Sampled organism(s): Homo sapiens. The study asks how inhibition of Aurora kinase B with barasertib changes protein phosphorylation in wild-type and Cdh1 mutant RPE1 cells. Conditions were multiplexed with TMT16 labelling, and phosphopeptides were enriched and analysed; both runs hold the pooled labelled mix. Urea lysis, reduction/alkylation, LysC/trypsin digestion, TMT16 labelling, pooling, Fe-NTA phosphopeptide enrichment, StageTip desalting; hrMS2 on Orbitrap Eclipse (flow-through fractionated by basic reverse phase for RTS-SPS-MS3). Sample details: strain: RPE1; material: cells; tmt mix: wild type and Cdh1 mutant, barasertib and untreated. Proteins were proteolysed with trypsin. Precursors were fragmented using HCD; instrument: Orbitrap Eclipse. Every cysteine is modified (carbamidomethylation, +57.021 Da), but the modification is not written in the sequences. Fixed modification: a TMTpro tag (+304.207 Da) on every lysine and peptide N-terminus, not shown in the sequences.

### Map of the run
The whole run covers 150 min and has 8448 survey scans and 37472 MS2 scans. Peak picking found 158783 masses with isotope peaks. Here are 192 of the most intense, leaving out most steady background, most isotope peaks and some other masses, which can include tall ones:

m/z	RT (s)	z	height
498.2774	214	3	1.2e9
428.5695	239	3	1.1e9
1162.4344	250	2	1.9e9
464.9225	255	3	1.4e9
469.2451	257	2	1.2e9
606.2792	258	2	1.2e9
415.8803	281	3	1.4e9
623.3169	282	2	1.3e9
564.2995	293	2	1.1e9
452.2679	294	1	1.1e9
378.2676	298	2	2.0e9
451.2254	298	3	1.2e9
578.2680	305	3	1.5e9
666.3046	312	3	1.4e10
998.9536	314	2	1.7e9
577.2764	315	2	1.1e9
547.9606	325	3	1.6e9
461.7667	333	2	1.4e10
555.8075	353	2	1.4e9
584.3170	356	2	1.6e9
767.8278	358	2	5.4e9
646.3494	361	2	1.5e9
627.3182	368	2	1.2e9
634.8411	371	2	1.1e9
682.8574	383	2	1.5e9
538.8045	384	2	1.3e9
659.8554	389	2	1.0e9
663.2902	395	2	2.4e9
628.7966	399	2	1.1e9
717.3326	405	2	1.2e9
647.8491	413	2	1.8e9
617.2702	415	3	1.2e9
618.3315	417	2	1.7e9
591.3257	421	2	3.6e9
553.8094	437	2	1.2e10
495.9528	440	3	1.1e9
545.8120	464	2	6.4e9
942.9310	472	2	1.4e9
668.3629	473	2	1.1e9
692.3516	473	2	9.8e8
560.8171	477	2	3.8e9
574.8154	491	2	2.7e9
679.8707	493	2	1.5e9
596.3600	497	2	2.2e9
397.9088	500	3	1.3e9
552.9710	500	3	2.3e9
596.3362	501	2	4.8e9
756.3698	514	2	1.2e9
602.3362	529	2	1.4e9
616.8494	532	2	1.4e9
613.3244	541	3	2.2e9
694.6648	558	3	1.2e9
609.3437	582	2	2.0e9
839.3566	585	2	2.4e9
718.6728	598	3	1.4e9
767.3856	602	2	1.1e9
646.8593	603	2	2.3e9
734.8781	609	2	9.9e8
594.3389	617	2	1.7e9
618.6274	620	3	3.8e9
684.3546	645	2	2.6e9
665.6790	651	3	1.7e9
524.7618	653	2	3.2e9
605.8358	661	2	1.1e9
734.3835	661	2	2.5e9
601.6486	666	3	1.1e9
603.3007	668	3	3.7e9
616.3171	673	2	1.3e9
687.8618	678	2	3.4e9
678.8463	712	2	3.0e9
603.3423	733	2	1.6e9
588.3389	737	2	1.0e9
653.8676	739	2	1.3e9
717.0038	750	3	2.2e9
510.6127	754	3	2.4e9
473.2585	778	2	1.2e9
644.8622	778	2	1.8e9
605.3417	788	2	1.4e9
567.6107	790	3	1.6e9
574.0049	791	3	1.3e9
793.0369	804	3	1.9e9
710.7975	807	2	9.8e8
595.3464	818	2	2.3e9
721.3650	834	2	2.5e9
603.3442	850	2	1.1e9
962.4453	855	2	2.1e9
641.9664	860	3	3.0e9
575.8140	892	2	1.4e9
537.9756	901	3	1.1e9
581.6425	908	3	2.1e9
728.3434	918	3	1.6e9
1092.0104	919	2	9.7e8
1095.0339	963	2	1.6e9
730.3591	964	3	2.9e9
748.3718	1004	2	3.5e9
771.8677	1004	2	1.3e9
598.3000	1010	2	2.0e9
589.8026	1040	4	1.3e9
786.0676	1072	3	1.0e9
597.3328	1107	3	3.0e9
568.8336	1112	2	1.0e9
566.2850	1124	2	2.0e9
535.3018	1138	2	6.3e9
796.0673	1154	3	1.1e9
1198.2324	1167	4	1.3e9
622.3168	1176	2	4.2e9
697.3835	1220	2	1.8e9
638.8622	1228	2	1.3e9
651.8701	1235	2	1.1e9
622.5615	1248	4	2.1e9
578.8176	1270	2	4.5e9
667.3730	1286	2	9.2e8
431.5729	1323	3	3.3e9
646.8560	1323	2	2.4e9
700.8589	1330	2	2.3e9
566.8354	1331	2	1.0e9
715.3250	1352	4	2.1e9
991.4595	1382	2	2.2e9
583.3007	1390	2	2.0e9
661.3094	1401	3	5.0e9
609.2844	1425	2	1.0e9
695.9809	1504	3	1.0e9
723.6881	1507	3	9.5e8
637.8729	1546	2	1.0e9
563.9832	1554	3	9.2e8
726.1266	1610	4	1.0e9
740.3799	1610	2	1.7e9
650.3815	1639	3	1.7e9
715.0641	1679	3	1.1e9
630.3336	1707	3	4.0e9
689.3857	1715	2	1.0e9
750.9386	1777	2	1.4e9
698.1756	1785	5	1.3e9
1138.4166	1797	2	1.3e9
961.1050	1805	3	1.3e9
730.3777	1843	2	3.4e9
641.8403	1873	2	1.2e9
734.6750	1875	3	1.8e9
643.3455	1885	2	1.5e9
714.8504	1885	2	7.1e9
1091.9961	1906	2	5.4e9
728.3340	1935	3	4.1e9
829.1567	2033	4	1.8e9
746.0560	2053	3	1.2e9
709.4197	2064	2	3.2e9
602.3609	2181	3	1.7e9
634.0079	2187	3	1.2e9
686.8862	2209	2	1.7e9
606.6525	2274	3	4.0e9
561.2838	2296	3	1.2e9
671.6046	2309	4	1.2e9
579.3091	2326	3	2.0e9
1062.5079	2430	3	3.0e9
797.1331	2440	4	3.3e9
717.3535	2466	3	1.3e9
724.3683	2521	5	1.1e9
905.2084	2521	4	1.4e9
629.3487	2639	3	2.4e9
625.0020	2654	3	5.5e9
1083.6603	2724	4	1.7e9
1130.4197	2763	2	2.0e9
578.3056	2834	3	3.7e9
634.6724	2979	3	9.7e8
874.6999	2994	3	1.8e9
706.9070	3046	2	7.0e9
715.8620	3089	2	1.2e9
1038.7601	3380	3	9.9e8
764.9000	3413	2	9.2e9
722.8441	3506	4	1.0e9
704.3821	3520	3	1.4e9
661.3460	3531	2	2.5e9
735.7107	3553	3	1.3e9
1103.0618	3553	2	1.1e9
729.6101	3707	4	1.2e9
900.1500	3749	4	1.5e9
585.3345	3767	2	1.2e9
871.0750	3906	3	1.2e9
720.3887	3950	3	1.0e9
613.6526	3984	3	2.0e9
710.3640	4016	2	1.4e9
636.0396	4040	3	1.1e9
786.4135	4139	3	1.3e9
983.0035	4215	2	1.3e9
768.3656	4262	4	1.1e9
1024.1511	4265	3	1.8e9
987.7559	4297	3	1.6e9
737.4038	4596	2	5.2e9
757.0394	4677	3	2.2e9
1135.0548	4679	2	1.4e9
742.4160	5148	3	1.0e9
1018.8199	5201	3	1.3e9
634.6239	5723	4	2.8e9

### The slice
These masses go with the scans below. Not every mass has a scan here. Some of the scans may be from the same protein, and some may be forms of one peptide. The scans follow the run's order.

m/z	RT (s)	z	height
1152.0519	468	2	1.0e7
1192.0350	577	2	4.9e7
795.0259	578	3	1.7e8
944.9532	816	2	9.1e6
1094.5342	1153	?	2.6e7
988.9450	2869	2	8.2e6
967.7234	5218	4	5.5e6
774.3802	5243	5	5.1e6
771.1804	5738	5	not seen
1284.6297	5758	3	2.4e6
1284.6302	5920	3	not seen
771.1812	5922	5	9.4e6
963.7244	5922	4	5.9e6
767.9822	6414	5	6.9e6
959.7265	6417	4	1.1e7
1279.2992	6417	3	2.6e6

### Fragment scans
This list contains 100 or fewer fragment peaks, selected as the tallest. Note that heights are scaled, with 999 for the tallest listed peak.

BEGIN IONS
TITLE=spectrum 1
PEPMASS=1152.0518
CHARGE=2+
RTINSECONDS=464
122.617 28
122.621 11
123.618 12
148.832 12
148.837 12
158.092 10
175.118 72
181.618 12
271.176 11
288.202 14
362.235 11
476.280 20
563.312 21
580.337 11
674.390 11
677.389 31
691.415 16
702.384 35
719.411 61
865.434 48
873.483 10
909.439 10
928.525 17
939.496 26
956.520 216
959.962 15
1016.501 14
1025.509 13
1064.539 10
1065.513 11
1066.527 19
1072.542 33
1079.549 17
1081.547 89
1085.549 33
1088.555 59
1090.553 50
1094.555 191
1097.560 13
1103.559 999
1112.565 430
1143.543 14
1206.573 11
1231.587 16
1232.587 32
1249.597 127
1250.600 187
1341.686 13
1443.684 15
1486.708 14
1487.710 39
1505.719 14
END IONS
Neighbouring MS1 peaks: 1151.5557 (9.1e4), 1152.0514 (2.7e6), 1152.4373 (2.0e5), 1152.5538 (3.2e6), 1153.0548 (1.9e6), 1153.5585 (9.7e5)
Annotated peaks: 175.118 y1 +R; 288.202 y2 +L; 865.434 y9; 1065.513 y11 +AE; 1249.597 y13 +PS; 362.235 b1 +G; 476.280 b2 +N; 563.312 b3 +S; 719.411 b4 +R; 873.483 b6 +PG; 158.092 y1-NH3; 271.176 y2-NH3; 1231.587 y13-H2O; 1486.708 y16-H3PO4; 702.384 b4-NH3; 956.520 b7-H3PO4; 691.415 a4; 1143.543 parent-NH3^2; 1250.600 y13 iso1
Proposed peptide: GNSRPGT[Phospho]PSAEGGSTSSTLR
P(correct): 99%
From: General transcription factor IIF subunit 1 (GTF2F1, P35269)

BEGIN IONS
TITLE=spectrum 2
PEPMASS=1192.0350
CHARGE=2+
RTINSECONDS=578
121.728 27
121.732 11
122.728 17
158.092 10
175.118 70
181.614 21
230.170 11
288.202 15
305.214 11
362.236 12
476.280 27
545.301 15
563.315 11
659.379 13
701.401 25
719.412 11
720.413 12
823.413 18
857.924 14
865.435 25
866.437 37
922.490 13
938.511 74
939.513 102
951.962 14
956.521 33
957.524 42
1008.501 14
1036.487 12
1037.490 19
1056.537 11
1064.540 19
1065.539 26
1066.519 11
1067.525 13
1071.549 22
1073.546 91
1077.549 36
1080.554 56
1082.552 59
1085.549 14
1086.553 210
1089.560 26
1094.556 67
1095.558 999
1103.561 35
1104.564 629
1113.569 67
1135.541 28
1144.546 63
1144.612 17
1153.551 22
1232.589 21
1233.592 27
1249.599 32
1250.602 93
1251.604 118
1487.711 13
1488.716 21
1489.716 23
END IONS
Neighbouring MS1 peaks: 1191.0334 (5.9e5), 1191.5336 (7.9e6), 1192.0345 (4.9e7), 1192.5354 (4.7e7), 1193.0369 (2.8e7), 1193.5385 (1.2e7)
Against scan 1, this peptide measures about 79.97 Da heavier. Recurring here: that scan's b1, b2, y1, y2, y9 and y13.
Annotated peaks: 175.118 y1 +R; 288.202 y2 +L; 563.315 y5 +SST; 865.435 y9; 1249.599 y13; 362.236 b1 +G; 476.280 b2 +N; 158.092 y1-NH3; 545.301 b3-H3PO4; 701.401 b4-H3PO4; 1036.487 b7-H3PO4; 305.214 whole tag
Proposed peptide: GNS[Phospho]RPGT[Phospho]PSAEGGSTSSTLR
P(correct): 70%
Other candidates: GNS[Phospho]RPGTPS[Phospho]AEGGSTSSTLR (confidence 5%); GNSRPGT[Phospho]PS[Phospho]AEGGSTSSTLR (confidence 5%)
Positional isomers that this scan does not fully resolve.
From: General transcription factor IIF subunit 1 (GTF2F1, P35269)

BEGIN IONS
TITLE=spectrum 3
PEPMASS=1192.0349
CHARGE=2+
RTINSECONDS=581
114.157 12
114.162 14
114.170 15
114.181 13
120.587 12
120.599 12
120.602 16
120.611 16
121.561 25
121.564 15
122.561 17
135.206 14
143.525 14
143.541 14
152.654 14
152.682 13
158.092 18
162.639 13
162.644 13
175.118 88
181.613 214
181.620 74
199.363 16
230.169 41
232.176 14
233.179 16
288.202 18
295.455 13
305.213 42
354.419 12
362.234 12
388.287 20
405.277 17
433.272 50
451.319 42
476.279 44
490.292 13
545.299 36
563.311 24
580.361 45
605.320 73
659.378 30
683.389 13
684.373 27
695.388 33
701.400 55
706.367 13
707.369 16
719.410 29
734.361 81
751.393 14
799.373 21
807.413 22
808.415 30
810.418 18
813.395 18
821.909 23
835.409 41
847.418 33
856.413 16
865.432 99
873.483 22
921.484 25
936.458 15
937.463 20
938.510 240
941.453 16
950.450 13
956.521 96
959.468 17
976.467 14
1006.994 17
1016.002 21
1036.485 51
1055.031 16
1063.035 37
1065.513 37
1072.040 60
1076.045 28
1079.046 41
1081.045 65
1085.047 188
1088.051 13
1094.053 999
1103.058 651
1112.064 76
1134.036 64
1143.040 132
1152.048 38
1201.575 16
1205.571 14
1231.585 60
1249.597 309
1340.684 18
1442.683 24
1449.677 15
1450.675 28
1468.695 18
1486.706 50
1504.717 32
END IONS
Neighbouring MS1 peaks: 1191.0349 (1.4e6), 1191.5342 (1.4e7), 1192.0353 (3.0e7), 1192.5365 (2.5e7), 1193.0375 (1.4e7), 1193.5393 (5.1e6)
Relative to scan 1, this peptide measures about 79.97 Da heavier. Recurring here: scan 1's b1, b2, y1, y2, y9, y11 and y13. Moved by the same mass: scan 1's b4 to 799.373.
Annotated peaks: 175.118 y1 +R; 288.202 y2 +L; 563.311 y5 +SST; 751.393 y7 +ST; 808.415 y8 +G; 865.432 y9 +G; 1065.513 y11 +AE; 1249.597 y13 +PS; 362.234 b1 +G; 476.279 b2 +N; 799.373 b4 +S[Phospho]R; 158.092 y1-NH3; 734.361 y7-NH3; 847.418 y9-H2O; 976.467 y10-H2O; 1231.585 y13-H2O; 1486.706 y16-H3PO4; 821.909 y17-H3PO4^2; 545.299 b3-H3PO4; 701.400 b4-H3PO4; 1036.485 b7-H3PO4; 1143.040 parent-H3PO4^2; 305.213 whole tag
Proposed peptide: GNS[Phospho]RPGT[Phospho]PSAEGGSTSSTLR
P(correct): 90%
Other candidates: GNS[Phospho]RPGTPS[Phospho]AEGGSTSSTLR (confidence 10%)
Positional isomers that this scan does not fully resolve.
From: General transcription factor IIF subunit 1 (GTF2F1, P35269)

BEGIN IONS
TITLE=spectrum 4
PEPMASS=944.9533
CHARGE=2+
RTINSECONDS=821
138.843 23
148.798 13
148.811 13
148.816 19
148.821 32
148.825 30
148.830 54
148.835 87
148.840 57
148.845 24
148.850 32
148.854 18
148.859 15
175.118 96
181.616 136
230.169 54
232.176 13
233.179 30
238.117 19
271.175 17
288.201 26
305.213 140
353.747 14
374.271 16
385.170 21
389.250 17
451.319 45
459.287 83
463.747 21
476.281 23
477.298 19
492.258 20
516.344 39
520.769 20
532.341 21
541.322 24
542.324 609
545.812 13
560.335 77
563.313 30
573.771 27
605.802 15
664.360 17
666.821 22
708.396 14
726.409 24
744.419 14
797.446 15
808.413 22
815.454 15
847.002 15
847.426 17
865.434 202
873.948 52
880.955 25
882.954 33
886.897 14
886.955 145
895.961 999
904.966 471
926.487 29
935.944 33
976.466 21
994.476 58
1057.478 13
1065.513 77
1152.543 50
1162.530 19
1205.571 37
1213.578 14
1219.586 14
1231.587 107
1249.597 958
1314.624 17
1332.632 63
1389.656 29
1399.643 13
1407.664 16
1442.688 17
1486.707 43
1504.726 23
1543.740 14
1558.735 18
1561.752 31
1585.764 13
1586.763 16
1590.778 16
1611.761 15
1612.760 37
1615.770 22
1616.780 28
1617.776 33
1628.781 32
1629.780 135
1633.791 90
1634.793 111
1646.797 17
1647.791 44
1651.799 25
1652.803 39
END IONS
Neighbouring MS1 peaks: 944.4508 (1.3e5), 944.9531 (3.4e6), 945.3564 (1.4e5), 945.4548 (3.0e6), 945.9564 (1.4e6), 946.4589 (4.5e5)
Relative to scan 1, the neutral mass is about 414.20 Da lighter. The peaks in common include that scan's y1, y2, y9, y11 and y13. Moved by the same mass: that scan's b6 to 459.287 (b2 here).
Annotated peaks: 175.118 y1 +R; 288.201 y2 +L; 389.250 y3 +T; 476.281 y4 +S; 563.313 y5 +S; 664.360 y6 +T; 808.413 y8 +GS; 865.434 y9 +G; 994.476 y10 +E; 1065.513 y11 +A; 1152.543 y12 +S; 1249.597 y13 +P; 459.287 b2 +PG; 271.175 y2-NH3; 847.426 y9-H2O; 976.466 y10-H2O; 1231.587 y13-H2O; 1332.632 y14-H3PO4; 666.821 y14-H3PO4^2; 1389.656 y15-H3PO4; 542.324 b3-H3PO4; 726.409 b5-H3PO4; 797.446 b6-H3PO4; 926.487 b7-H3PO4; 374.271 a1; 895.961 parent-H3PO4^2; 935.944 parent-H2O^2; 385.170 int. PSAE; 305.213 whole tag
Proposed peptide: PGT[Phospho]PSAEGGSTSSTLR
P(correct): 99%
From: General transcription factor IIF subunit 1 (GTF2F1, P35269)

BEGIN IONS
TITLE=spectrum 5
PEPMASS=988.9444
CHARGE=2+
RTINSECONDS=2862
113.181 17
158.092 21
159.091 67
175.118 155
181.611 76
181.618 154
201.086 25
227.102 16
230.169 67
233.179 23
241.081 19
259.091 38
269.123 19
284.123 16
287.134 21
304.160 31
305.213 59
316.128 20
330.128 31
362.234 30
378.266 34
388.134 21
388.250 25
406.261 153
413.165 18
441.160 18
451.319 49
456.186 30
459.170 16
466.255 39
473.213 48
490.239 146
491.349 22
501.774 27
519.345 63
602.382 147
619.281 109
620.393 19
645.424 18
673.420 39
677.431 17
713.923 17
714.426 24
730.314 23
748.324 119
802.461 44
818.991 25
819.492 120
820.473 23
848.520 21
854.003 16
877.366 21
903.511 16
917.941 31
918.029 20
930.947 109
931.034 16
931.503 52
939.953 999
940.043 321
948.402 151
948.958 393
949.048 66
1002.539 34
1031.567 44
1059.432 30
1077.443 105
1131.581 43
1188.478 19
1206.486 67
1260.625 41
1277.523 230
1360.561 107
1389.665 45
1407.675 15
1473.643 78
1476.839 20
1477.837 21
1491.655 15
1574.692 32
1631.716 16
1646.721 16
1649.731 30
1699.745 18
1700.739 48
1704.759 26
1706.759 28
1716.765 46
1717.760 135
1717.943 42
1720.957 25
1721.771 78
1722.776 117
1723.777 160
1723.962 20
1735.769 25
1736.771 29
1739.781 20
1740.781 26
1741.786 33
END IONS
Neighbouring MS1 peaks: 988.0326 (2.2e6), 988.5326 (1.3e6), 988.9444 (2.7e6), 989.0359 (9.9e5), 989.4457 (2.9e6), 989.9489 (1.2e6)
Annotated peaks: 175.118 y1 +R; 304.160 y2 +E; 490.239 y3 +W; 619.281 y4 +E; 748.324 y5 +E; 877.366 y6 +E; 948.402 y7 +A; 1077.443 y8 +E; 1206.486 y9 +E; 1277.523 y10 +A; 406.261 b1 +T; 519.345 b2 +L; 158.092 y1-NH3; 287.134 y2-NH3; 473.213 y3-NH3; 730.314 y5-H2O; 1059.432 y8-H2O; 1188.478 y9-H2O; 1360.561 y11-H3PO4; 1473.643 y12-H3PO4; 602.382 b3-H3PO4; 673.420 b4-H3PO4; 802.461 b5-H3PO4; 931.503 b6-H3PO4; 1002.539 b7-H3PO4; 1131.581 b8-H3PO4; 1260.625 b9-H3PO4; 1389.665 b10-H3PO4; 378.266 a1; 491.349 a2; 939.953 parent-H3PO4^2; 201.086 int. AE; 241.081 int. EE-H2O; 259.091 int. EE; 316.128 int. EW; 330.128 int. AEE; 388.134 int. EEE; 459.170 int. EEAE; 159.091 immonium W; 305.213 whole tag
Proposed peptide: TLT[Phospho]AEEAEEEWER
P(correct): 99%
From: General transcription factor IIF subunit 1 (GTF2F1, P35269)

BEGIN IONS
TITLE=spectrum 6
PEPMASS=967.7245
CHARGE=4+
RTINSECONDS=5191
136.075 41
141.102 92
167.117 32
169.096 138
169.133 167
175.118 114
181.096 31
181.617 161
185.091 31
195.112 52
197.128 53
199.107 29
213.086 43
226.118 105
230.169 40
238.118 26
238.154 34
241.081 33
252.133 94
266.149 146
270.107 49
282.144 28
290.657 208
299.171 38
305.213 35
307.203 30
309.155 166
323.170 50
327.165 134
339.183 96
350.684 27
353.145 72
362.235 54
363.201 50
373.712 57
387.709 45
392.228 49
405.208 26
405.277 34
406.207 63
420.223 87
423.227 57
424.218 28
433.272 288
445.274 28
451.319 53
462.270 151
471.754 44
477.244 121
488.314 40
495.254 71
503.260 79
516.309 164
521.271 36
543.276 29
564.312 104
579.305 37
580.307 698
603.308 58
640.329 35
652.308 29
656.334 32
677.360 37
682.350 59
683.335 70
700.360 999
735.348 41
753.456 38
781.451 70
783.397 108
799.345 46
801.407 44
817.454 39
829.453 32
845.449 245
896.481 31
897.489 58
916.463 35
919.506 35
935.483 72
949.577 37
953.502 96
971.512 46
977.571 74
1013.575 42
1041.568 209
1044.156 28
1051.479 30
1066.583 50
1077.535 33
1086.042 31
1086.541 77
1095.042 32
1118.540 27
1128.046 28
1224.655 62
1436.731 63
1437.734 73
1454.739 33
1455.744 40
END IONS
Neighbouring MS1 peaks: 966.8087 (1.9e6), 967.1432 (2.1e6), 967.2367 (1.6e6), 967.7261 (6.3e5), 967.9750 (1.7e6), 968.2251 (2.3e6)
Annotated peaks: 175.118 y1 +R; 405.208 y3 +TE; 603.308 y5 +PT; 700.360 y6 +P; 350.684 y6^2; 1051.479 y9 +GLT[Phospho]; 362.235 b1 +G; 433.272 b2 +A; 580.307 b3 +M[Oxidation]; 677.360 b4 +P; 845.449 b6 +PA; 1041.568 b8 +PV; 682.350 y6-H2O; 683.335 y6-NH3; 783.397 y7-H3PO4; 896.481 y8-H3PO4; 953.502 y9-H3PO4; 1066.583 y10-H3PO4; 1224.655 y12-H3PO4; 1436.731 y14-H3PO4; 516.309 b3-CH4SO; 781.451 b6-CH4SO; 977.571 b8-CH4SO; 405.277 a2; 817.454 a6; 1013.575 a8; 141.102 int. PA-CO; 167.117 int. PP-CO; 169.096 int. PA; 169.133 int. PV-CO; 181.096 int. TP-H2O; 185.091 int. PD-CO; 195.112 int. PP; 197.128 int. PV; 199.107 int. TP; 213.086 int. PD; 226.118 int. PAG; 252.133 int. PPG; 266.149 int. PPA; 270.107 int. PDG; 323.170 int. APPG; 327.165 int. PAGT; 363.201 int. PPAP; 420.223 int. PAPPG; 424.218 int. PAGTP; 462.270 int. PPAPV; 495.254 int. PAGTPA; 521.271 int. PPGPAT; 305.213 whole tag; 1437.734 y14-H3PO4 iso1
Proposed peptide: GAM[Oxidation]PPAPVPAGTPAPPGPATMM[Oxidation]PDGTLGLT[Phospho]PPTTER
P(correct): 80%
From: Non-POU domain-containing octamer-binding protein (NONO, Q15233), if the peptide is right

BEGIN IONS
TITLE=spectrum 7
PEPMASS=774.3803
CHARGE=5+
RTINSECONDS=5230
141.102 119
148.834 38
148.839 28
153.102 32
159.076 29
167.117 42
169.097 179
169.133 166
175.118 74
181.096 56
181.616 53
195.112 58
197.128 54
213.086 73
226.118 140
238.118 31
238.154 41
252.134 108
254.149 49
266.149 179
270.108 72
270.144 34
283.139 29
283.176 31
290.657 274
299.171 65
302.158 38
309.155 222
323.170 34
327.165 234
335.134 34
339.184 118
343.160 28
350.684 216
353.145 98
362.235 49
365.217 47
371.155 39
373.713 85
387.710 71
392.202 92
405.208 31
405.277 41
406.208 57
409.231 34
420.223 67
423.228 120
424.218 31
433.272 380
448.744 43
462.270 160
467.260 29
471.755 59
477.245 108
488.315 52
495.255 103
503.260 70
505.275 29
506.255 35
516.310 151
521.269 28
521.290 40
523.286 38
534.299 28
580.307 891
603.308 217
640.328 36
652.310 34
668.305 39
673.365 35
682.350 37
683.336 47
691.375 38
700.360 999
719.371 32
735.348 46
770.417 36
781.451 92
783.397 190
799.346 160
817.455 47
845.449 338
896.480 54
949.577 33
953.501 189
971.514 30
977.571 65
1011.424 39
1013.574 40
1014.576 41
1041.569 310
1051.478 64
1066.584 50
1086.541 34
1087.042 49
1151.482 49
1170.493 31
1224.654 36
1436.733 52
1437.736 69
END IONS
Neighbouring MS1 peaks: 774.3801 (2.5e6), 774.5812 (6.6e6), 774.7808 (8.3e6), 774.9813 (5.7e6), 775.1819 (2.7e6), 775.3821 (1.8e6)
Annotated peaks: 175.118 y1 +R; 405.208 y3 +TE; 506.255 y4 +T; 603.308 y5 +P; 302.158 y5^2; 700.360 y6 +P; 350.684 y6^2; 1051.478 y9 +GLT[Phospho]; 362.235 b1 +G; 433.272 b2 +A; 580.307 b3 +M[Oxidation]; 845.449 b6 +PPA; 1041.569 b8 +PV; 682.350 y6-H2O; 683.336 y6-NH3; 783.397 y7-H3PO4; 392.202 y7-H3PO4^2; 896.480 y8-H3PO4; 448.744 y8-H3PO4^2; 953.501 y9-H3PO4; 1066.584 y10-H3PO4; 1224.654 y12-H3PO4; 1436.733 y14-H3PO4; 516.310 b3-CH4SO; 781.451 b6-CH4SO; 977.571 b8-CH4SO; 405.277 a2; 817.455 a6; 1013.574 a8; 141.102 int. PA-CO; 159.076 int. GT; 167.117 int. PP-CO; 169.097 int. PA; 169.133 int. PV-CO; 195.112 int. PP; 197.128 int. PV; 213.086 int. PD; 226.118 int. PAG; 252.134 int. PPG; 266.149 int. PPA; 270.108 int. PDG; 270.144 int. TPA; 323.170 int. APPG; 327.165 int. PAGT; 365.217 int. PAPV; 371.155 int. PDGT; 420.223 int. PAPPG; 424.218 int. PAGTP; 462.270 int. PPAPV; 495.255 int. PAGTPA; 521.269 int. PPGPAT; 523.286 int. PVPAGT; 1014.576 a8 iso1; 1437.736 y14-H3PO4 iso1
Proposed peptide: GAM[Oxidation]PPAPVPAGTPAPPGPATMM[Oxidation]PDGTLGLT[Phospho]PPTTER
P(correct): 50%
Other candidates: GAM[Oxidation]PPAPVPAGTPAPPGPATM[Oxidation]MPDGTLGLT[Phospho]PPTTER (confidence 40%)
Positional isomers that this scan does not fully resolve.
From: Non-POU domain-containing octamer-binding protein (NONO, Q15233)

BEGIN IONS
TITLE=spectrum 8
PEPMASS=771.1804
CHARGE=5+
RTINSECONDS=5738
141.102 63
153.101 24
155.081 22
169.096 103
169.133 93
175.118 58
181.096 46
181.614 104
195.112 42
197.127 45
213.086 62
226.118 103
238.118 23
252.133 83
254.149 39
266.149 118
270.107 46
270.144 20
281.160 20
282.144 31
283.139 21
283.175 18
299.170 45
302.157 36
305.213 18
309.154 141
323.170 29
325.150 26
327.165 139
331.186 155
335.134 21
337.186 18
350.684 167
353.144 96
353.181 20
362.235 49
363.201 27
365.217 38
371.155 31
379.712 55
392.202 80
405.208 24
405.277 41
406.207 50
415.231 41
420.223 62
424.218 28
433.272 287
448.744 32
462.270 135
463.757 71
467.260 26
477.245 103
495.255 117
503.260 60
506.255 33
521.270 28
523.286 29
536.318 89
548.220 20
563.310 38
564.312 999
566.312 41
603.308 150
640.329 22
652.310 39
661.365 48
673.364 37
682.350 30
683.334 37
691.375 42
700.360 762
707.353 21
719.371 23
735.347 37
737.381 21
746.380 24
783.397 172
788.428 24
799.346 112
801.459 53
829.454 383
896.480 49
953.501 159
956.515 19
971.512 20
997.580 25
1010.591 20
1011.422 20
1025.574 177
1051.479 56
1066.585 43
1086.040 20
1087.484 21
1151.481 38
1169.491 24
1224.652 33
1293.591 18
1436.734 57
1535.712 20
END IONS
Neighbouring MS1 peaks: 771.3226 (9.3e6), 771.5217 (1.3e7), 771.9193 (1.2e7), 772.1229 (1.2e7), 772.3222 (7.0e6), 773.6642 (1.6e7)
Annotated peaks: 175.118 y1 +R; 405.208 y3 +TE; 506.255 y4 +T; 603.308 y5 +P; 302.157 y5^2; 700.360 y6 +P; 350.684 y6^2; 1051.479 y9 +GLT[Phospho]; 362.235 b1 +G; 433.272 b2 +A; 564.312 b3 +M; 661.365 b4 +P; 829.454 b6 +PA; 1025.574 b8 +PV; 682.350 y6-H2O; 683.334 y6-NH3; 783.397 y7-H3PO4; 392.202 y7-H3PO4^2; 896.480 y8-H3PO4; 448.744 y8-H3PO4^2; 953.501 y9-H3PO4; 1066.585 y10-H3PO4; 1224.652 y12-H3PO4; 1436.734 y14-H3PO4; 405.277 a2; 536.318 a3; 801.459 a6; 997.580 a8; 141.102 int. PA-CO; 155.081 int. PG; 169.096 int. PA; 169.133 int. PV-CO; 195.112 int. PP; 197.127 int. PV; 213.086 int. PD; 226.118 int. PAG; 252.133 int. PPG; 266.149 int. PPA; 270.107 int. PDG; 270.144 int. TPA; 323.170 int. APPG; 327.165 int. PAGT; 363.201 int. PPAP; 365.217 int. PAPV; 371.155 int. PDGT; 420.223 int. PAPPG; 424.218 int. PAGTP; 462.270 int. PPAPV; 495.255 int. PAGTPA; 521.270 int. PPGPAT; 523.286 int. PVPAGT; 548.220 int. PATMM[Oxidation]; 305.213 whole tag
Proposed peptide: GAMPPAPVPAGTPAPPGPATMM[Oxidation]PDGTLGLT[Phospho]PPTTER
P(correct): 50%
Other candidates: GAMPPAPVPAGTPAPPGPATM[Oxidation]MPDGTLGLT[Phospho]PPTTER (confidence 40%)
Positional isomers that this scan does not fully resolve.
From: Non-POU domain-containing octamer-binding protein (NONO, Q15233)

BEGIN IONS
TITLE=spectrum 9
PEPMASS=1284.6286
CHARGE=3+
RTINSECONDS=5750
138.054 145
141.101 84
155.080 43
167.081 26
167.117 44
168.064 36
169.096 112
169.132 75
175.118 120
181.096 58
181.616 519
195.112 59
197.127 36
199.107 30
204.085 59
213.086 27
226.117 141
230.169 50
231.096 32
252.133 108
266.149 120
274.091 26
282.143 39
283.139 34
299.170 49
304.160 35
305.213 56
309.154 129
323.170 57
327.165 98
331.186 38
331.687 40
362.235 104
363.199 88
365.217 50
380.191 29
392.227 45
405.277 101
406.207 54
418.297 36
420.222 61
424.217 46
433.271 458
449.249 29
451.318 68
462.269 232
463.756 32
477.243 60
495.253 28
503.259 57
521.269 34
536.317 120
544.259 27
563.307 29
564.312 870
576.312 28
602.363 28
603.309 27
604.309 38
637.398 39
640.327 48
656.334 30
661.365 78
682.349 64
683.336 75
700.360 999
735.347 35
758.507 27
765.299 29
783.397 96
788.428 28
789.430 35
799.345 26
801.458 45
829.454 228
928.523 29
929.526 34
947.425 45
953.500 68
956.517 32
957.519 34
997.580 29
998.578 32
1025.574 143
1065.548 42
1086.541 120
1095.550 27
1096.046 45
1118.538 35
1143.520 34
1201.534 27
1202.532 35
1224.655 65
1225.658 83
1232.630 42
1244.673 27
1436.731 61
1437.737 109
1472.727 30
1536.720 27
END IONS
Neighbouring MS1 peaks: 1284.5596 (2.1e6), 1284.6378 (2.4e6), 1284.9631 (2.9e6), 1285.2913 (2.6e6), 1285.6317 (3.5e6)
Annotated peaks: 175.118 y1 +R; 304.160 y2 +E; 603.309 y5 +PTT; 700.360 y6 +P; 362.235 b1 +G; 433.271 b2 +A; 564.312 b3 +M; 661.365 b4 +P; 829.454 b6 +PA; 1025.574 b8 +PV; 682.349 y6-H2O; 683.336 y6-NH3; 783.397 y7-H3PO4; 953.500 y9-H3PO4; 1224.655 y12-H3PO4; 1436.731 y14-H3PO4; 405.277 a2; 536.317 a3; 801.458 a6; 997.580 a8; 141.101 int. PA-CO; 155.080 int. PG; 167.117 int. PP-CO; 169.096 int. PA; 169.132 int. PV-CO; 181.096 int. TP-H2O; 195.112 int. PP; 197.127 int. PV; 199.107 int. TP; 213.086 int. PD; 226.117 int. PAG; 231.096 int. TE; 252.133 int. PPG; 266.149 int. PPA; 323.170 int. APPG; 327.165 int. PAGT; 363.199 int. PPAP; 365.217 int. PAPV; 420.222 int. PAPPG; 424.217 int. PAGTP; 462.269 int. PPAPV; 495.253 int. PAGTPA; 521.269 int. PPGPAT; 305.213 whole tag; 998.578 a8 iso1; 1225.658 y12-H3PO4 iso1
Proposed peptide: GAMPPAPVPAGTPAPPGPATMM[Oxidation]PDGTLGLT[Phospho]PPTTER
P(correct): 50%
Other candidates: GAMPPAPVPAGTPAPPGPATM[Oxidation]MPDGTLGLT[Phospho]PPTTER (confidence 40%)
Positional isomers that this scan does not fully resolve.
From: Non-POU domain-containing octamer-binding protein (NONO, Q15233)

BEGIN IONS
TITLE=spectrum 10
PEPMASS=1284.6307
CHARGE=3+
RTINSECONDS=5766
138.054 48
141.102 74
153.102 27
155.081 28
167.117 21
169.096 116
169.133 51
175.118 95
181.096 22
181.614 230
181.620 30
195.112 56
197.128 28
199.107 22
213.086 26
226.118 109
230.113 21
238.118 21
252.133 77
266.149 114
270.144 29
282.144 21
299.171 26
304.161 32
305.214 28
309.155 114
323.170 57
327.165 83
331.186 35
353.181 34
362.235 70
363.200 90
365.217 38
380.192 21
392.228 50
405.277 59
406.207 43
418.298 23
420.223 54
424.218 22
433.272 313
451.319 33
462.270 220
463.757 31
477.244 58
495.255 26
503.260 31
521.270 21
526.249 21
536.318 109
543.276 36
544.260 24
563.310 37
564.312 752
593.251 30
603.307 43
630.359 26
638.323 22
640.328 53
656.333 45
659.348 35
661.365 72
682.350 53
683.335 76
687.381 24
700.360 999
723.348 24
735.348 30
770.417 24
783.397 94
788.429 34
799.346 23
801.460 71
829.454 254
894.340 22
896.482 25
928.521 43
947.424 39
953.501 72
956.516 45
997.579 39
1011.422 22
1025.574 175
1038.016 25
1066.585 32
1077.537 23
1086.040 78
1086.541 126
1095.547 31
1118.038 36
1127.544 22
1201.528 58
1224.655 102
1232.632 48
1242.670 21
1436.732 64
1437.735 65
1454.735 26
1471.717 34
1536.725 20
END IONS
Annotated peaks: 175.118 y1 +R; 304.161 y2 +E; 603.307 y5 +PTT; 700.360 y6 +P; 526.249 y9^2 +GLT[Phospho]; 362.235 b1 +G; 433.272 b2 +A; 564.312 b3 +M; 661.365 b4 +P; 829.454 b6 +PA; 1025.574 b8 +PV; 682.350 y6-H2O; 683.335 y6-NH3; 783.397 y7-H3PO4; 896.482 y8-H3PO4; 953.501 y9-H3PO4; 1066.585 y10-H3PO4; 1224.655 y12-H3PO4; 1436.732 y14-H3PO4; 1118.038 y22-H3PO4^2; 405.277 a2; 536.318 a3; 801.460 a6; 997.579 a8; 141.102 int. PA-CO; 155.081 int. PG; 167.117 int. PP-CO; 169.096 int. PA; 169.133 int. PV-CO; 181.096 int. TP-H2O; 195.112 int. PP; 197.128 int. PV; 199.107 int. TP; 213.086 int. PD; 226.118 int. PAG; 230.113 int. AGT; 252.133 int. PPG; 266.149 int. PPA; 270.144 int. TPA; 323.170 int. APPG; 327.165 int. PAGT; 363.200 int. PPAP; 365.217 int. PAPV; 420.223 int. PAPPG; 424.218 int. PAGTP; 462.270 int. PPAPV; 495.255 int. PAGTPA; 521.270 int. PPGPAT; 305.214 whole tag; 1437.735 y14-H3PO4 iso1
Proposed peptide: GAMPPAPVPAGTPAPPGPATM[Oxidation]MPDGTLGLT[Phospho]PPTTER
P(correct): 90%
From: Non-POU domain-containing octamer-binding protein (NONO, Q15233)

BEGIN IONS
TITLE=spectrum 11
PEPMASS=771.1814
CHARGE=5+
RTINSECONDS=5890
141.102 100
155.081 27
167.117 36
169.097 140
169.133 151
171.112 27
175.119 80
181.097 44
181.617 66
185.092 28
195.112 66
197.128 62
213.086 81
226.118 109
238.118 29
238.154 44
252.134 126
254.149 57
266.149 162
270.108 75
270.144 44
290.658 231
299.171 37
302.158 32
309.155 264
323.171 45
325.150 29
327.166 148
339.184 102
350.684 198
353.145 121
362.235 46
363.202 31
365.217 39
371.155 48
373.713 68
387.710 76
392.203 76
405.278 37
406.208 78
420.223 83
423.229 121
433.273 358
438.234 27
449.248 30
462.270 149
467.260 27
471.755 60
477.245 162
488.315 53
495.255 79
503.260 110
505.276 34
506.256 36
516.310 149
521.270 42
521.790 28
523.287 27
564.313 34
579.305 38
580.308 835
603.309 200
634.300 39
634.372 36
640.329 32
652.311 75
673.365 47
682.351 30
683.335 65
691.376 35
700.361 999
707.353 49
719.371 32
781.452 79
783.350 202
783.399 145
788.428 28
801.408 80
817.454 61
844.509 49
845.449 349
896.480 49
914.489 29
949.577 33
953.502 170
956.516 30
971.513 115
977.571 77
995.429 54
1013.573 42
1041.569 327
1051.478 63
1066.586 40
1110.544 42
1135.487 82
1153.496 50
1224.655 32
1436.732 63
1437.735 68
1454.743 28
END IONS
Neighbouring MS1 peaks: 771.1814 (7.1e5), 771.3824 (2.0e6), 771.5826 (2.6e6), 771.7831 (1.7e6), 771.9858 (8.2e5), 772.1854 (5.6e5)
Same neutral mass as scan 10, at another charge, but 2 min later. A modification may sit on another residue here, which would move the fragments between the two sites. The peaks in common include that scan's b1, b2, y1, y5 and y6.
Annotated peaks: 175.119 y1 +R; 506.256 y4 +TTE; 603.309 y5 +P; 302.158 y5^2; 700.361 y6 +P; 350.684 y6^2; 1051.478 y9 +GLT[Phospho]; 362.235 b1 +G; 433.273 b2 +A; 580.308 b3 +M[Oxidation]; 845.449 b6 +PPA; 1041.569 b8 +PV; 682.351 y6-H2O; 683.335 y6-NH3; 783.399 y7-H3PO4; 392.203 y7-H3PO4^2; 896.480 y8-H3PO4; 953.502 y9-H3PO4; 1066.586 y10-H3PO4; 1224.655 y12-H3PO4; 1436.732 y14-H3PO4; 516.310 b3-CH4SO; 781.452 b6-CH4SO; 977.571 b8-CH4SO; 405.278 a2; 817.454 a6; 1013.573 a8; 141.102 int. PA-CO; 155.081 int. PG; 167.117 int. PP-CO; 169.097 int. PA; 169.133 int. PV-CO; 171.112 int. LG; 185.092 int. PD-CO; 195.112 int. PP; 197.128 int. PV; 213.086 int. PD; 226.118 int. PAG; 252.134 int. PPG; 266.149 int. PPA; 270.108 int. PDG; 270.144 int. TPA; 323.171 int. APPG; 327.166 int. PAGT; 363.202 int. PPAP; 365.217 int. PAPV; 371.155 int. PDGT; 420.223 int. PAPPG; 462.270 int. PPAPV; 495.255 int. PAGTPA; 521.270 int. PPGPAT; 523.287 int. PVPAGT; 1437.735 y14-H3PO4 iso1
Proposed peptide: GAM[Oxidation]PPAPVPAGTPAPPGPATMMPDGTLGLT[Phospho]PPTTER
P(correct): 90%
From: Non-POU domain-containing octamer-binding protein (NONO, Q15233)

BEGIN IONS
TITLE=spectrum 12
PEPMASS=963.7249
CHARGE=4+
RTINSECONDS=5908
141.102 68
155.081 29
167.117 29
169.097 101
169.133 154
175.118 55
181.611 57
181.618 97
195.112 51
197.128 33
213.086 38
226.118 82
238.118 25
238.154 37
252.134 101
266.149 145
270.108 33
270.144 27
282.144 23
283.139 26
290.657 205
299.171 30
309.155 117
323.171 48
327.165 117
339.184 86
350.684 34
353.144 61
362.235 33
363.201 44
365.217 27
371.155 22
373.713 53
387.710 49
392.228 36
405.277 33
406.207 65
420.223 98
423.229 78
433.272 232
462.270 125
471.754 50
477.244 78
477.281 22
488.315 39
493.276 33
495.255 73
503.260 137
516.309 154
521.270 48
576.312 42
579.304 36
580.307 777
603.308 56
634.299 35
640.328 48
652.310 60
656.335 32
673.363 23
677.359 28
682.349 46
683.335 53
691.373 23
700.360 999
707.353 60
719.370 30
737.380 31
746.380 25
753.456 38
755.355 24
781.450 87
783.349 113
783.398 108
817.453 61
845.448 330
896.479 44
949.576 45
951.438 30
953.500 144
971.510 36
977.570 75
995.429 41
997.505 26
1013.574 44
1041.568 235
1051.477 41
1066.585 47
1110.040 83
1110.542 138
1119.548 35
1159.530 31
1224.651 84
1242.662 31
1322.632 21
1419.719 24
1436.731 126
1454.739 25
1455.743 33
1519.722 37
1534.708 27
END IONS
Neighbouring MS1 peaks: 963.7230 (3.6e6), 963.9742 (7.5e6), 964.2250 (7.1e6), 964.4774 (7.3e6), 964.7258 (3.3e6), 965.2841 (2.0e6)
The same neutral mass as scan 11, in a different charge state and at about the same time. The peaks in common include scan 11's b3, b6, b8, y1, y5, y6, y6^2 and y9.
Annotated peaks: 175.118 y1 +R; 603.308 y5; 700.360 y6 +P; 350.684 y6^2; 1051.477 y9 +GLT[Phospho]; 1322.632 y12 +GTL; 1534.708 y14 +PD; 362.235 b1 +G; 433.272 b2 +A; 580.307 b3 +M[Oxidation]; 677.359 b4 +P; 845.448 b6 +PA; 1041.568 b8 +PV; 682.349 y6-H2O; 683.335 y6-NH3; 783.398 y7-H3PO4; 896.479 y8-H3PO4; 953.500 y9-H3PO4; 1066.585 y10-H3PO4; 1224.651 y12-H3PO4; 1436.731 y14-H3PO4; 1110.040 y22-H3PO4^2; 516.309 b3-CH4SO; 781.450 b6-CH4SO; 977.570 b8-CH4SO; 405.277 a2; 817.453 a6; 1013.574 a8; 141.102 int. PA-CO; 155.081 int. PG; 167.117 int. PP-CO; 169.097 int. PA; 169.133 int. PV-CO; 195.112 int. PP; 197.128 int. PV; 213.086 int. PD; 226.118 int. PAG; 252.134 int. PPG; 266.149 int. PPA; 270.108 int. PDG; 270.144 int. TPA; 323.171 int. APPG; 327.165 int. PAGT; 363.201 int. PPAP; 365.217 int. PAPV; 371.155 int. PDGT; 420.223 int. PAPPG; 462.270 int. PPAPV; 495.255 int. PAGTPA; 521.270 int. PPGPAT; 1110.542 y22-H3PO4^2 iso1
Proposed peptide: GAM[Oxidation]PPAPVPAGTPAPPGPATMMPDGTLGLT[Phospho]PPTTER
P(correct): 90%
From: Non-POU domain-containing octamer-binding protein (NONO, Q15233)

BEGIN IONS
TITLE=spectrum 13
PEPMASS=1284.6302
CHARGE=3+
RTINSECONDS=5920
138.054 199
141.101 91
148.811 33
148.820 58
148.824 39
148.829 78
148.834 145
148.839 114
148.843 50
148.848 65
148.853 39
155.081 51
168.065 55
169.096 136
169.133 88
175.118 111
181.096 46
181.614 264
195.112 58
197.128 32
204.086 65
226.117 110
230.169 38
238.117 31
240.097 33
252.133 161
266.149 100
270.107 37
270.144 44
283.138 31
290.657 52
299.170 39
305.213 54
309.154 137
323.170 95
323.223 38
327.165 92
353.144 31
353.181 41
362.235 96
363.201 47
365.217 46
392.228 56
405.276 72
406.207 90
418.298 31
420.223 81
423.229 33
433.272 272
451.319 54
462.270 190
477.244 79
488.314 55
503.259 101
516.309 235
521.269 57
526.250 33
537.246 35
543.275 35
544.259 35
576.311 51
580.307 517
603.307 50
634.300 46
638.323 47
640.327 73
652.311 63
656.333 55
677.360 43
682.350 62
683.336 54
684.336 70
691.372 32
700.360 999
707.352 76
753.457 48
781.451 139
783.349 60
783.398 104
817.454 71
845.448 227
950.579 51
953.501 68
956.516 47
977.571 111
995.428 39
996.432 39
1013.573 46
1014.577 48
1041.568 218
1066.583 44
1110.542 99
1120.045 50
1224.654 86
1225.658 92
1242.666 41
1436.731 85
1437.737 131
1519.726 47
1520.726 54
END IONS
The same precursor as scan 10, but 3 min later. A modification may sit on another residue here, which would move the fragments between the two sites. The peaks in common include that scan's b1, b2, y1, y5 and y6.
Annotated peaks: 175.118 y1 +R; 603.307 y5; 700.360 y6 +P; 362.235 b1 +G; 433.272 b2 +A; 580.307 b3 +M[Oxidation]; 677.360 b4 +P; 845.448 b6 +PA; 1041.568 b8 +PV; 682.350 y6-H2O; 683.336 y6-NH3; 783.398 y7-H3PO4; 953.501 y9-H3PO4; 1066.583 y10-H3PO4; 1224.654 y12-H3PO4; 1436.731 y14-H3PO4; 516.309 b3-CH4SO; 781.451 b6-CH4SO; 977.571 b8-CH4SO; 405.276 a2; 817.454 a6; 1013.573 a8; 226.117 int. PAG; 252.133 int. PPG; 266.149 int. PPA; 270.107 int. PDG; 270.144 int. TPA; 323.170 int. APPG; 327.165 int. PAGT; 363.201 int. PPAP; 365.217 int. PAPV; 420.223 int. PAPPG; 462.270 int. PPAPV; 521.269 int. PPGPAT; 526.250 int. PPTTE; 305.213 whole tag; 1014.577 a8 iso1; 1225.658 y12-H3PO4 iso1; 1437.737 y14-H3PO4 iso1
Proposed peptide: GAM[Oxidation]PPAPVPAGTPAPPGPATMMPDGTLGLT[Phospho]PPTTER
P(correct): 90%
From: Non-POU domain-containing octamer-binding protein (NONO, Q15233)

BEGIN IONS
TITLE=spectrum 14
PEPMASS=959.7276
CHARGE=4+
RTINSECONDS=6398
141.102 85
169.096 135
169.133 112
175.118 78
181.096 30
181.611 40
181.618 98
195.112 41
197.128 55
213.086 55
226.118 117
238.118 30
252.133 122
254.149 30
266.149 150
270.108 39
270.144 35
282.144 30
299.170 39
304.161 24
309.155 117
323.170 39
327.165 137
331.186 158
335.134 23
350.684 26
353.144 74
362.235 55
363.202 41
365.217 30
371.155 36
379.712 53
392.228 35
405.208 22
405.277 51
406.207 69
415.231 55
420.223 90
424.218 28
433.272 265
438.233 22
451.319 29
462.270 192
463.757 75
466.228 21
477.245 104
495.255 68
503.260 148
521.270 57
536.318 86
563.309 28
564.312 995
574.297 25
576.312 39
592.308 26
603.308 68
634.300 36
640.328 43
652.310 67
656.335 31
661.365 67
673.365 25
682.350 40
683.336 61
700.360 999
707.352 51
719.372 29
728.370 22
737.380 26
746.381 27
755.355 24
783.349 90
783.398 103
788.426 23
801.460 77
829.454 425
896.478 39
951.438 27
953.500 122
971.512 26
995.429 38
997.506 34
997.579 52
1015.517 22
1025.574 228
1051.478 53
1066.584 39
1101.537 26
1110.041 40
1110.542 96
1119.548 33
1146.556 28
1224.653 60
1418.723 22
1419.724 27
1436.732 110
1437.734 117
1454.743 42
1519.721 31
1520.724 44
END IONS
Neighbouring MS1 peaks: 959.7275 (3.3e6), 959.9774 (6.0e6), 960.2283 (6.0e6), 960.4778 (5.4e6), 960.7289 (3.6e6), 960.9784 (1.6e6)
Against scan 13, this peptide measures about 15.99 Da lighter. Recurring here: scan 13's b1, b2, y1, y5 and y6. Shifted by that mass: scan 13's b3 to 564.312, b4 to 661.365, b6 to 829.454, b8 to 1025.574.
Annotated peaks: 175.118 y1 +R; 304.161 y2 +E; 405.208 y3 +T; 603.308 y5 +PT; 700.360 y6 +P; 350.684 y6^2; 1051.478 y9 +GLT[Phospho]; 362.235 b1 +G; 433.272 b2 +A; 564.312 b3 +M; 661.365 b4 +P; 829.454 b6 +PA; 1025.574 b8 +PV; 682.350 y6-H2O; 683.336 y6-NH3; 783.398 y7-H3PO4; 896.478 y8-H3PO4; 953.500 y9-H3PO4; 1066.584 y10-H3PO4; 1146.556 y10-H2O; 1224.653 y12-H3PO4; 1436.732 y14-H3PO4; 1110.041 y22-H3PO4^2; 405.277 a2; 536.318 a3; 801.460 a6; 997.579 a8; 141.102 int. PA-CO; 169.096 int. PA; 169.133 int. PV-CO; 195.112 int. PP; 197.128 int. PV; 213.086 int. PD; 226.118 int. PAG; 252.133 int. PPG; 266.149 int. PPA; 270.108 int. PDG; 270.144 int. TPA; 323.170 int. APPG; 327.165 int. PAGT; 363.202 int. PPAP; 365.217 int. PAPV; 371.155 int. PDGT; 420.223 int. PAPPG; 424.218 int. PAGTP; 462.270 int. PPAPV; 495.255 int. PAGTPA; 521.270 int. PPGPAT; 1110.542 y22-H3PO4^2 iso1; 1437.734 y14-H3PO4 iso1
Proposed peptide: GAMPPAPVPAGTPAPPGPATMMPDGTLGLT[Phospho]PPTTER
P(correct): 99%
From: Non-POU domain-containing octamer-binding protein (NONO, Q15233)

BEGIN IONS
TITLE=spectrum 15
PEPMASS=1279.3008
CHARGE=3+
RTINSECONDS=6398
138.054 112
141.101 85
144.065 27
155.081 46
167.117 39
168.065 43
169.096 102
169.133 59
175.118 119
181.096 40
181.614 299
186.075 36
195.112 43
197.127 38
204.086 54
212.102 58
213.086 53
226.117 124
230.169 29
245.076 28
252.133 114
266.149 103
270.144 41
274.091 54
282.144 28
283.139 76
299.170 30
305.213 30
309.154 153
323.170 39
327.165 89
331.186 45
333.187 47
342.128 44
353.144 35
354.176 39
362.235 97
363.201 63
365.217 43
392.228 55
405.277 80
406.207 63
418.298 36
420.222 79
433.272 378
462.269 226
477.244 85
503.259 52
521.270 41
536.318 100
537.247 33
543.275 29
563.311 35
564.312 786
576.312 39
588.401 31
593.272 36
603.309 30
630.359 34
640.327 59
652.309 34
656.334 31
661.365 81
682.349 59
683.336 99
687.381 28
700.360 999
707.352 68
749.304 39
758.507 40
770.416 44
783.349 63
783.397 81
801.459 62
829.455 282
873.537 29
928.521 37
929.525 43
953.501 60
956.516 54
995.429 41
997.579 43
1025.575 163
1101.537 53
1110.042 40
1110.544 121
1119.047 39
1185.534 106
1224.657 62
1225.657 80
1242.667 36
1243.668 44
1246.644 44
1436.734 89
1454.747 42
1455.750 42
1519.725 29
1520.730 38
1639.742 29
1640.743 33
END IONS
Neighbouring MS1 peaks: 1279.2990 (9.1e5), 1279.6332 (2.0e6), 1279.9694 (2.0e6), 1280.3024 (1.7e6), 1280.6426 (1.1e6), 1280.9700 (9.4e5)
Same neutral mass as scan 14, in a different charge state and at about the same time. Shared peaks include that scan's b2, b3, b4, b6, b8, y1, y5 and y6.
Annotated peaks: 175.118 y1 +R; 603.309 y5; 700.360 y6 +P; 362.235 b1 +G; 433.272 b2 +A; 564.312 b3 +M; 661.365 b4 +P; 829.455 b6 +PA; 1025.575 b8 +PV; 682.349 y6-H2O; 683.336 y6-NH3; 783.397 y7-H3PO4; 953.501 y9-H3PO4; 1224.657 y12-H3PO4; 1436.734 y14-H3PO4; 1110.042 y22-H3PO4^2; 1185.534 y23-H2O^2; 405.277 a2; 536.318 a3; 801.459 a6; 997.579 a8; 1246.644 parent-H3PO4^3; 141.101 int. PA-CO; 155.081 int. PG; 167.117 int. PP-CO; 169.096 int. PA; 169.133 int. PV-CO; 195.112 int. PP; 197.127 int. PV; 213.086 int. PD; 226.117 int. PAG; 252.133 int. PPG; 266.149 int. PPA; 270.144 int. TPA; 323.170 int. APPG; 327.165 int. PAGT; 363.201 int. PPAP; 365.217 int. PAPV; 420.222 int. PAPPG; 462.269 int. PPAPV; 521.270 int. PPGPAT; 305.213 whole tag; 1225.657 y12-H3PO4 iso1
Proposed peptide: GAMPPAPVPAGTPAPPGPATMMPDGTLGLT[Phospho]PPTTER
P(correct): 80%
Other candidates: GAMPPAPVPAGT[Phospho]PAPPGPATMMPDGTLGLTPPTTER (confidence 10%)
Positional isomers that this scan does not fully resolve.
From: Non-POU domain-containing octamer-binding protein (NONO, Q15233)

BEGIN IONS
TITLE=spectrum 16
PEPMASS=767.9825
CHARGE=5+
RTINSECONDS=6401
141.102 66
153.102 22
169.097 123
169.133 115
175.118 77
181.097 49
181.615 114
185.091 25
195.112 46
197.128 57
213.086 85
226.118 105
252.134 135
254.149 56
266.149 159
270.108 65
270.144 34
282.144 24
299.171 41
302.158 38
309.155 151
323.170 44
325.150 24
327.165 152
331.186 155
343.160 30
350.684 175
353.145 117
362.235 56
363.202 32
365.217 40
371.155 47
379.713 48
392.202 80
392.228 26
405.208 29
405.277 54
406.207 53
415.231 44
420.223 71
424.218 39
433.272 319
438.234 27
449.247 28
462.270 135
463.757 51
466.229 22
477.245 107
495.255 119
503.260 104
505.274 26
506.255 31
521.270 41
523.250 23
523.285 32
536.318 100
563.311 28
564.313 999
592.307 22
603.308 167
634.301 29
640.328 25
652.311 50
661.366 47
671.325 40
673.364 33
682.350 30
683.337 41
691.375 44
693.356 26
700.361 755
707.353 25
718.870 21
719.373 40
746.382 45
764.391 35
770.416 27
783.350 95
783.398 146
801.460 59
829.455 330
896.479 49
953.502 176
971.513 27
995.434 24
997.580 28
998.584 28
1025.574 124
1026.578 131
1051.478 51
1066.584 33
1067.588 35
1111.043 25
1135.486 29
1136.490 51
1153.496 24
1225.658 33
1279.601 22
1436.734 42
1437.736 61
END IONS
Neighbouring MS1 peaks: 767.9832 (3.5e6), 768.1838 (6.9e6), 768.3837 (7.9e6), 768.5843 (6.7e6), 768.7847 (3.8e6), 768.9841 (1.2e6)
Same neutral mass as scan 14, in a different charge state and at about the same time. Recurring here: scan 14's b6, b8, y1, y3, y5, y6, y6^2 and y9.
Annotated peaks: 175.118 y1 +R; 405.208 y3 +TE; 506.255 y4 +T; 603.308 y5 +P; 302.158 y5^2; 700.361 y6 +P; 350.684 y6^2; 1051.478 y9 +GLT[Phospho]; 362.235 b1 +G; 433.272 b2 +A; 564.313 b3 +M; 661.366 b4 +P; 829.455 b6 +PA; 1025.574 b8 +PV; 682.350 y6-H2O; 683.337 y6-NH3; 783.398 y7-H3PO4; 392.202 y7-H3PO4^2; 896.479 y8-H3PO4; 953.502 y9-H3PO4; 1066.584 y10-H3PO4; 1436.734 y14-H3PO4; 718.870 y14-H3PO4^2; 405.277 a2; 536.318 a3; 801.460 a6; 997.580 a8; 141.102 int. PA-CO; 169.097 int. PA; 169.133 int. PV-CO; 185.091 int. PD-CO; 195.112 int. PP; 197.128 int. PV; 213.086 int. PD; 226.118 int. PAG; 252.134 int. PPG; 266.149 int. PPA; 270.108 int. PDG; 270.144 int. TPA; 323.170 int. APPG; 327.165 int. PAGT; 363.202 int. PPAP; 365.217 int. PAPV; 371.155 int. PDGT; 420.223 int. PAPPG; 424.218 int. PAGTP; 462.270 int. PPAPV; 495.255 int. PAGTPA; 521.270 int. PPGPAT; 523.285 int. PVPAGT; 998.584 a8 iso1; 1026.578 b8 iso1; 1067.588 y10-H3PO4 iso1; 1437.736 y14-H3PO4 iso1
Proposed peptide: GAMPPAPVPAGTPAPPGPATMMPDGTLGLT[Phospho]PPTTER
P(correct): 90%
From: Non-POU domain-containing octamer-binding protein (NONO, Q15233)

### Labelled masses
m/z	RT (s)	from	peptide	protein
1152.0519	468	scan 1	GNSRPGT[Phospho]PSAEGGSTSSTLR	GTF2F1
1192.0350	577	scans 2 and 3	GNS[Phospho]RPGT[Phospho]PSAEGGSTSSTLR (site uncertain)	GTF2F1
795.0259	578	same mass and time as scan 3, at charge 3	GNS[Phospho]RPGT[Phospho]PSAEGGSTSSTLR (site uncertain)	GTF2F1
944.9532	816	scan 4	PGT[Phospho]PSAEGGSTSSTLR	GTF2F1
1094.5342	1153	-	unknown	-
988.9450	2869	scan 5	TLT[Phospho]AEEAEEEWER	GTF2F1
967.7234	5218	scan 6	GAM[Oxidation]PPAPVPAGTPAPPGPATMM[Oxidation]PDGTLGLT[Phospho]PPTTER (uncertain)	NONO, if the peptide is right
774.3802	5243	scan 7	GAM[Oxidation]PPAPVPAGTPAPPGPATMM[Oxidation]PDGTLGLT[Phospho]PPTTER (site uncertain)	NONO
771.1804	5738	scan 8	GAMPPAPVPAGTPAPPGPATMM[Oxidation]PDGTLGLT[Phospho]PPTTER (site uncertain)	NONO
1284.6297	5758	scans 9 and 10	GAMPPAPVPAGTPAPPGPATM[Oxidation]MPDGTLGLT[Phospho]PPTTER	NONO
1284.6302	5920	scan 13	GAM[Oxidation]PPAPVPAGTPAPPGPATMMPDGTLGLT[Phospho]PPTTER	NONO
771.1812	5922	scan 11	GAM[Oxidation]PPAPVPAGTPAPPGPATMMPDGTLGLT[Phospho]PPTTER	NONO
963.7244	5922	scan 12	GAM[Oxidation]PPAPVPAGTPAPPGPATMMPDGTLGLT[Phospho]PPTTER	NONO
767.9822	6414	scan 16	GAMPPAPVPAGTPAPPGPATMMPDGTLGLT[Phospho]PPTTER	NONO
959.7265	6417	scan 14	GAMPPAPVPAGTPAPPGPATMMPDGTLGLT[Phospho]PPTTER	NONO
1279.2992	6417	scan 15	GAMPPAPVPAGTPAPPGPATMMPDGTLGLT[Phospho]PPTTER (site uncertain)	NONO

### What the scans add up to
- Scans 1, 2, 3, 4 and 5: 3 peptides of General transcription factor IIF subunit 1 (GTF2F1, P35269). These scans cover residues 154-166 and 383-402 of its 517 residues.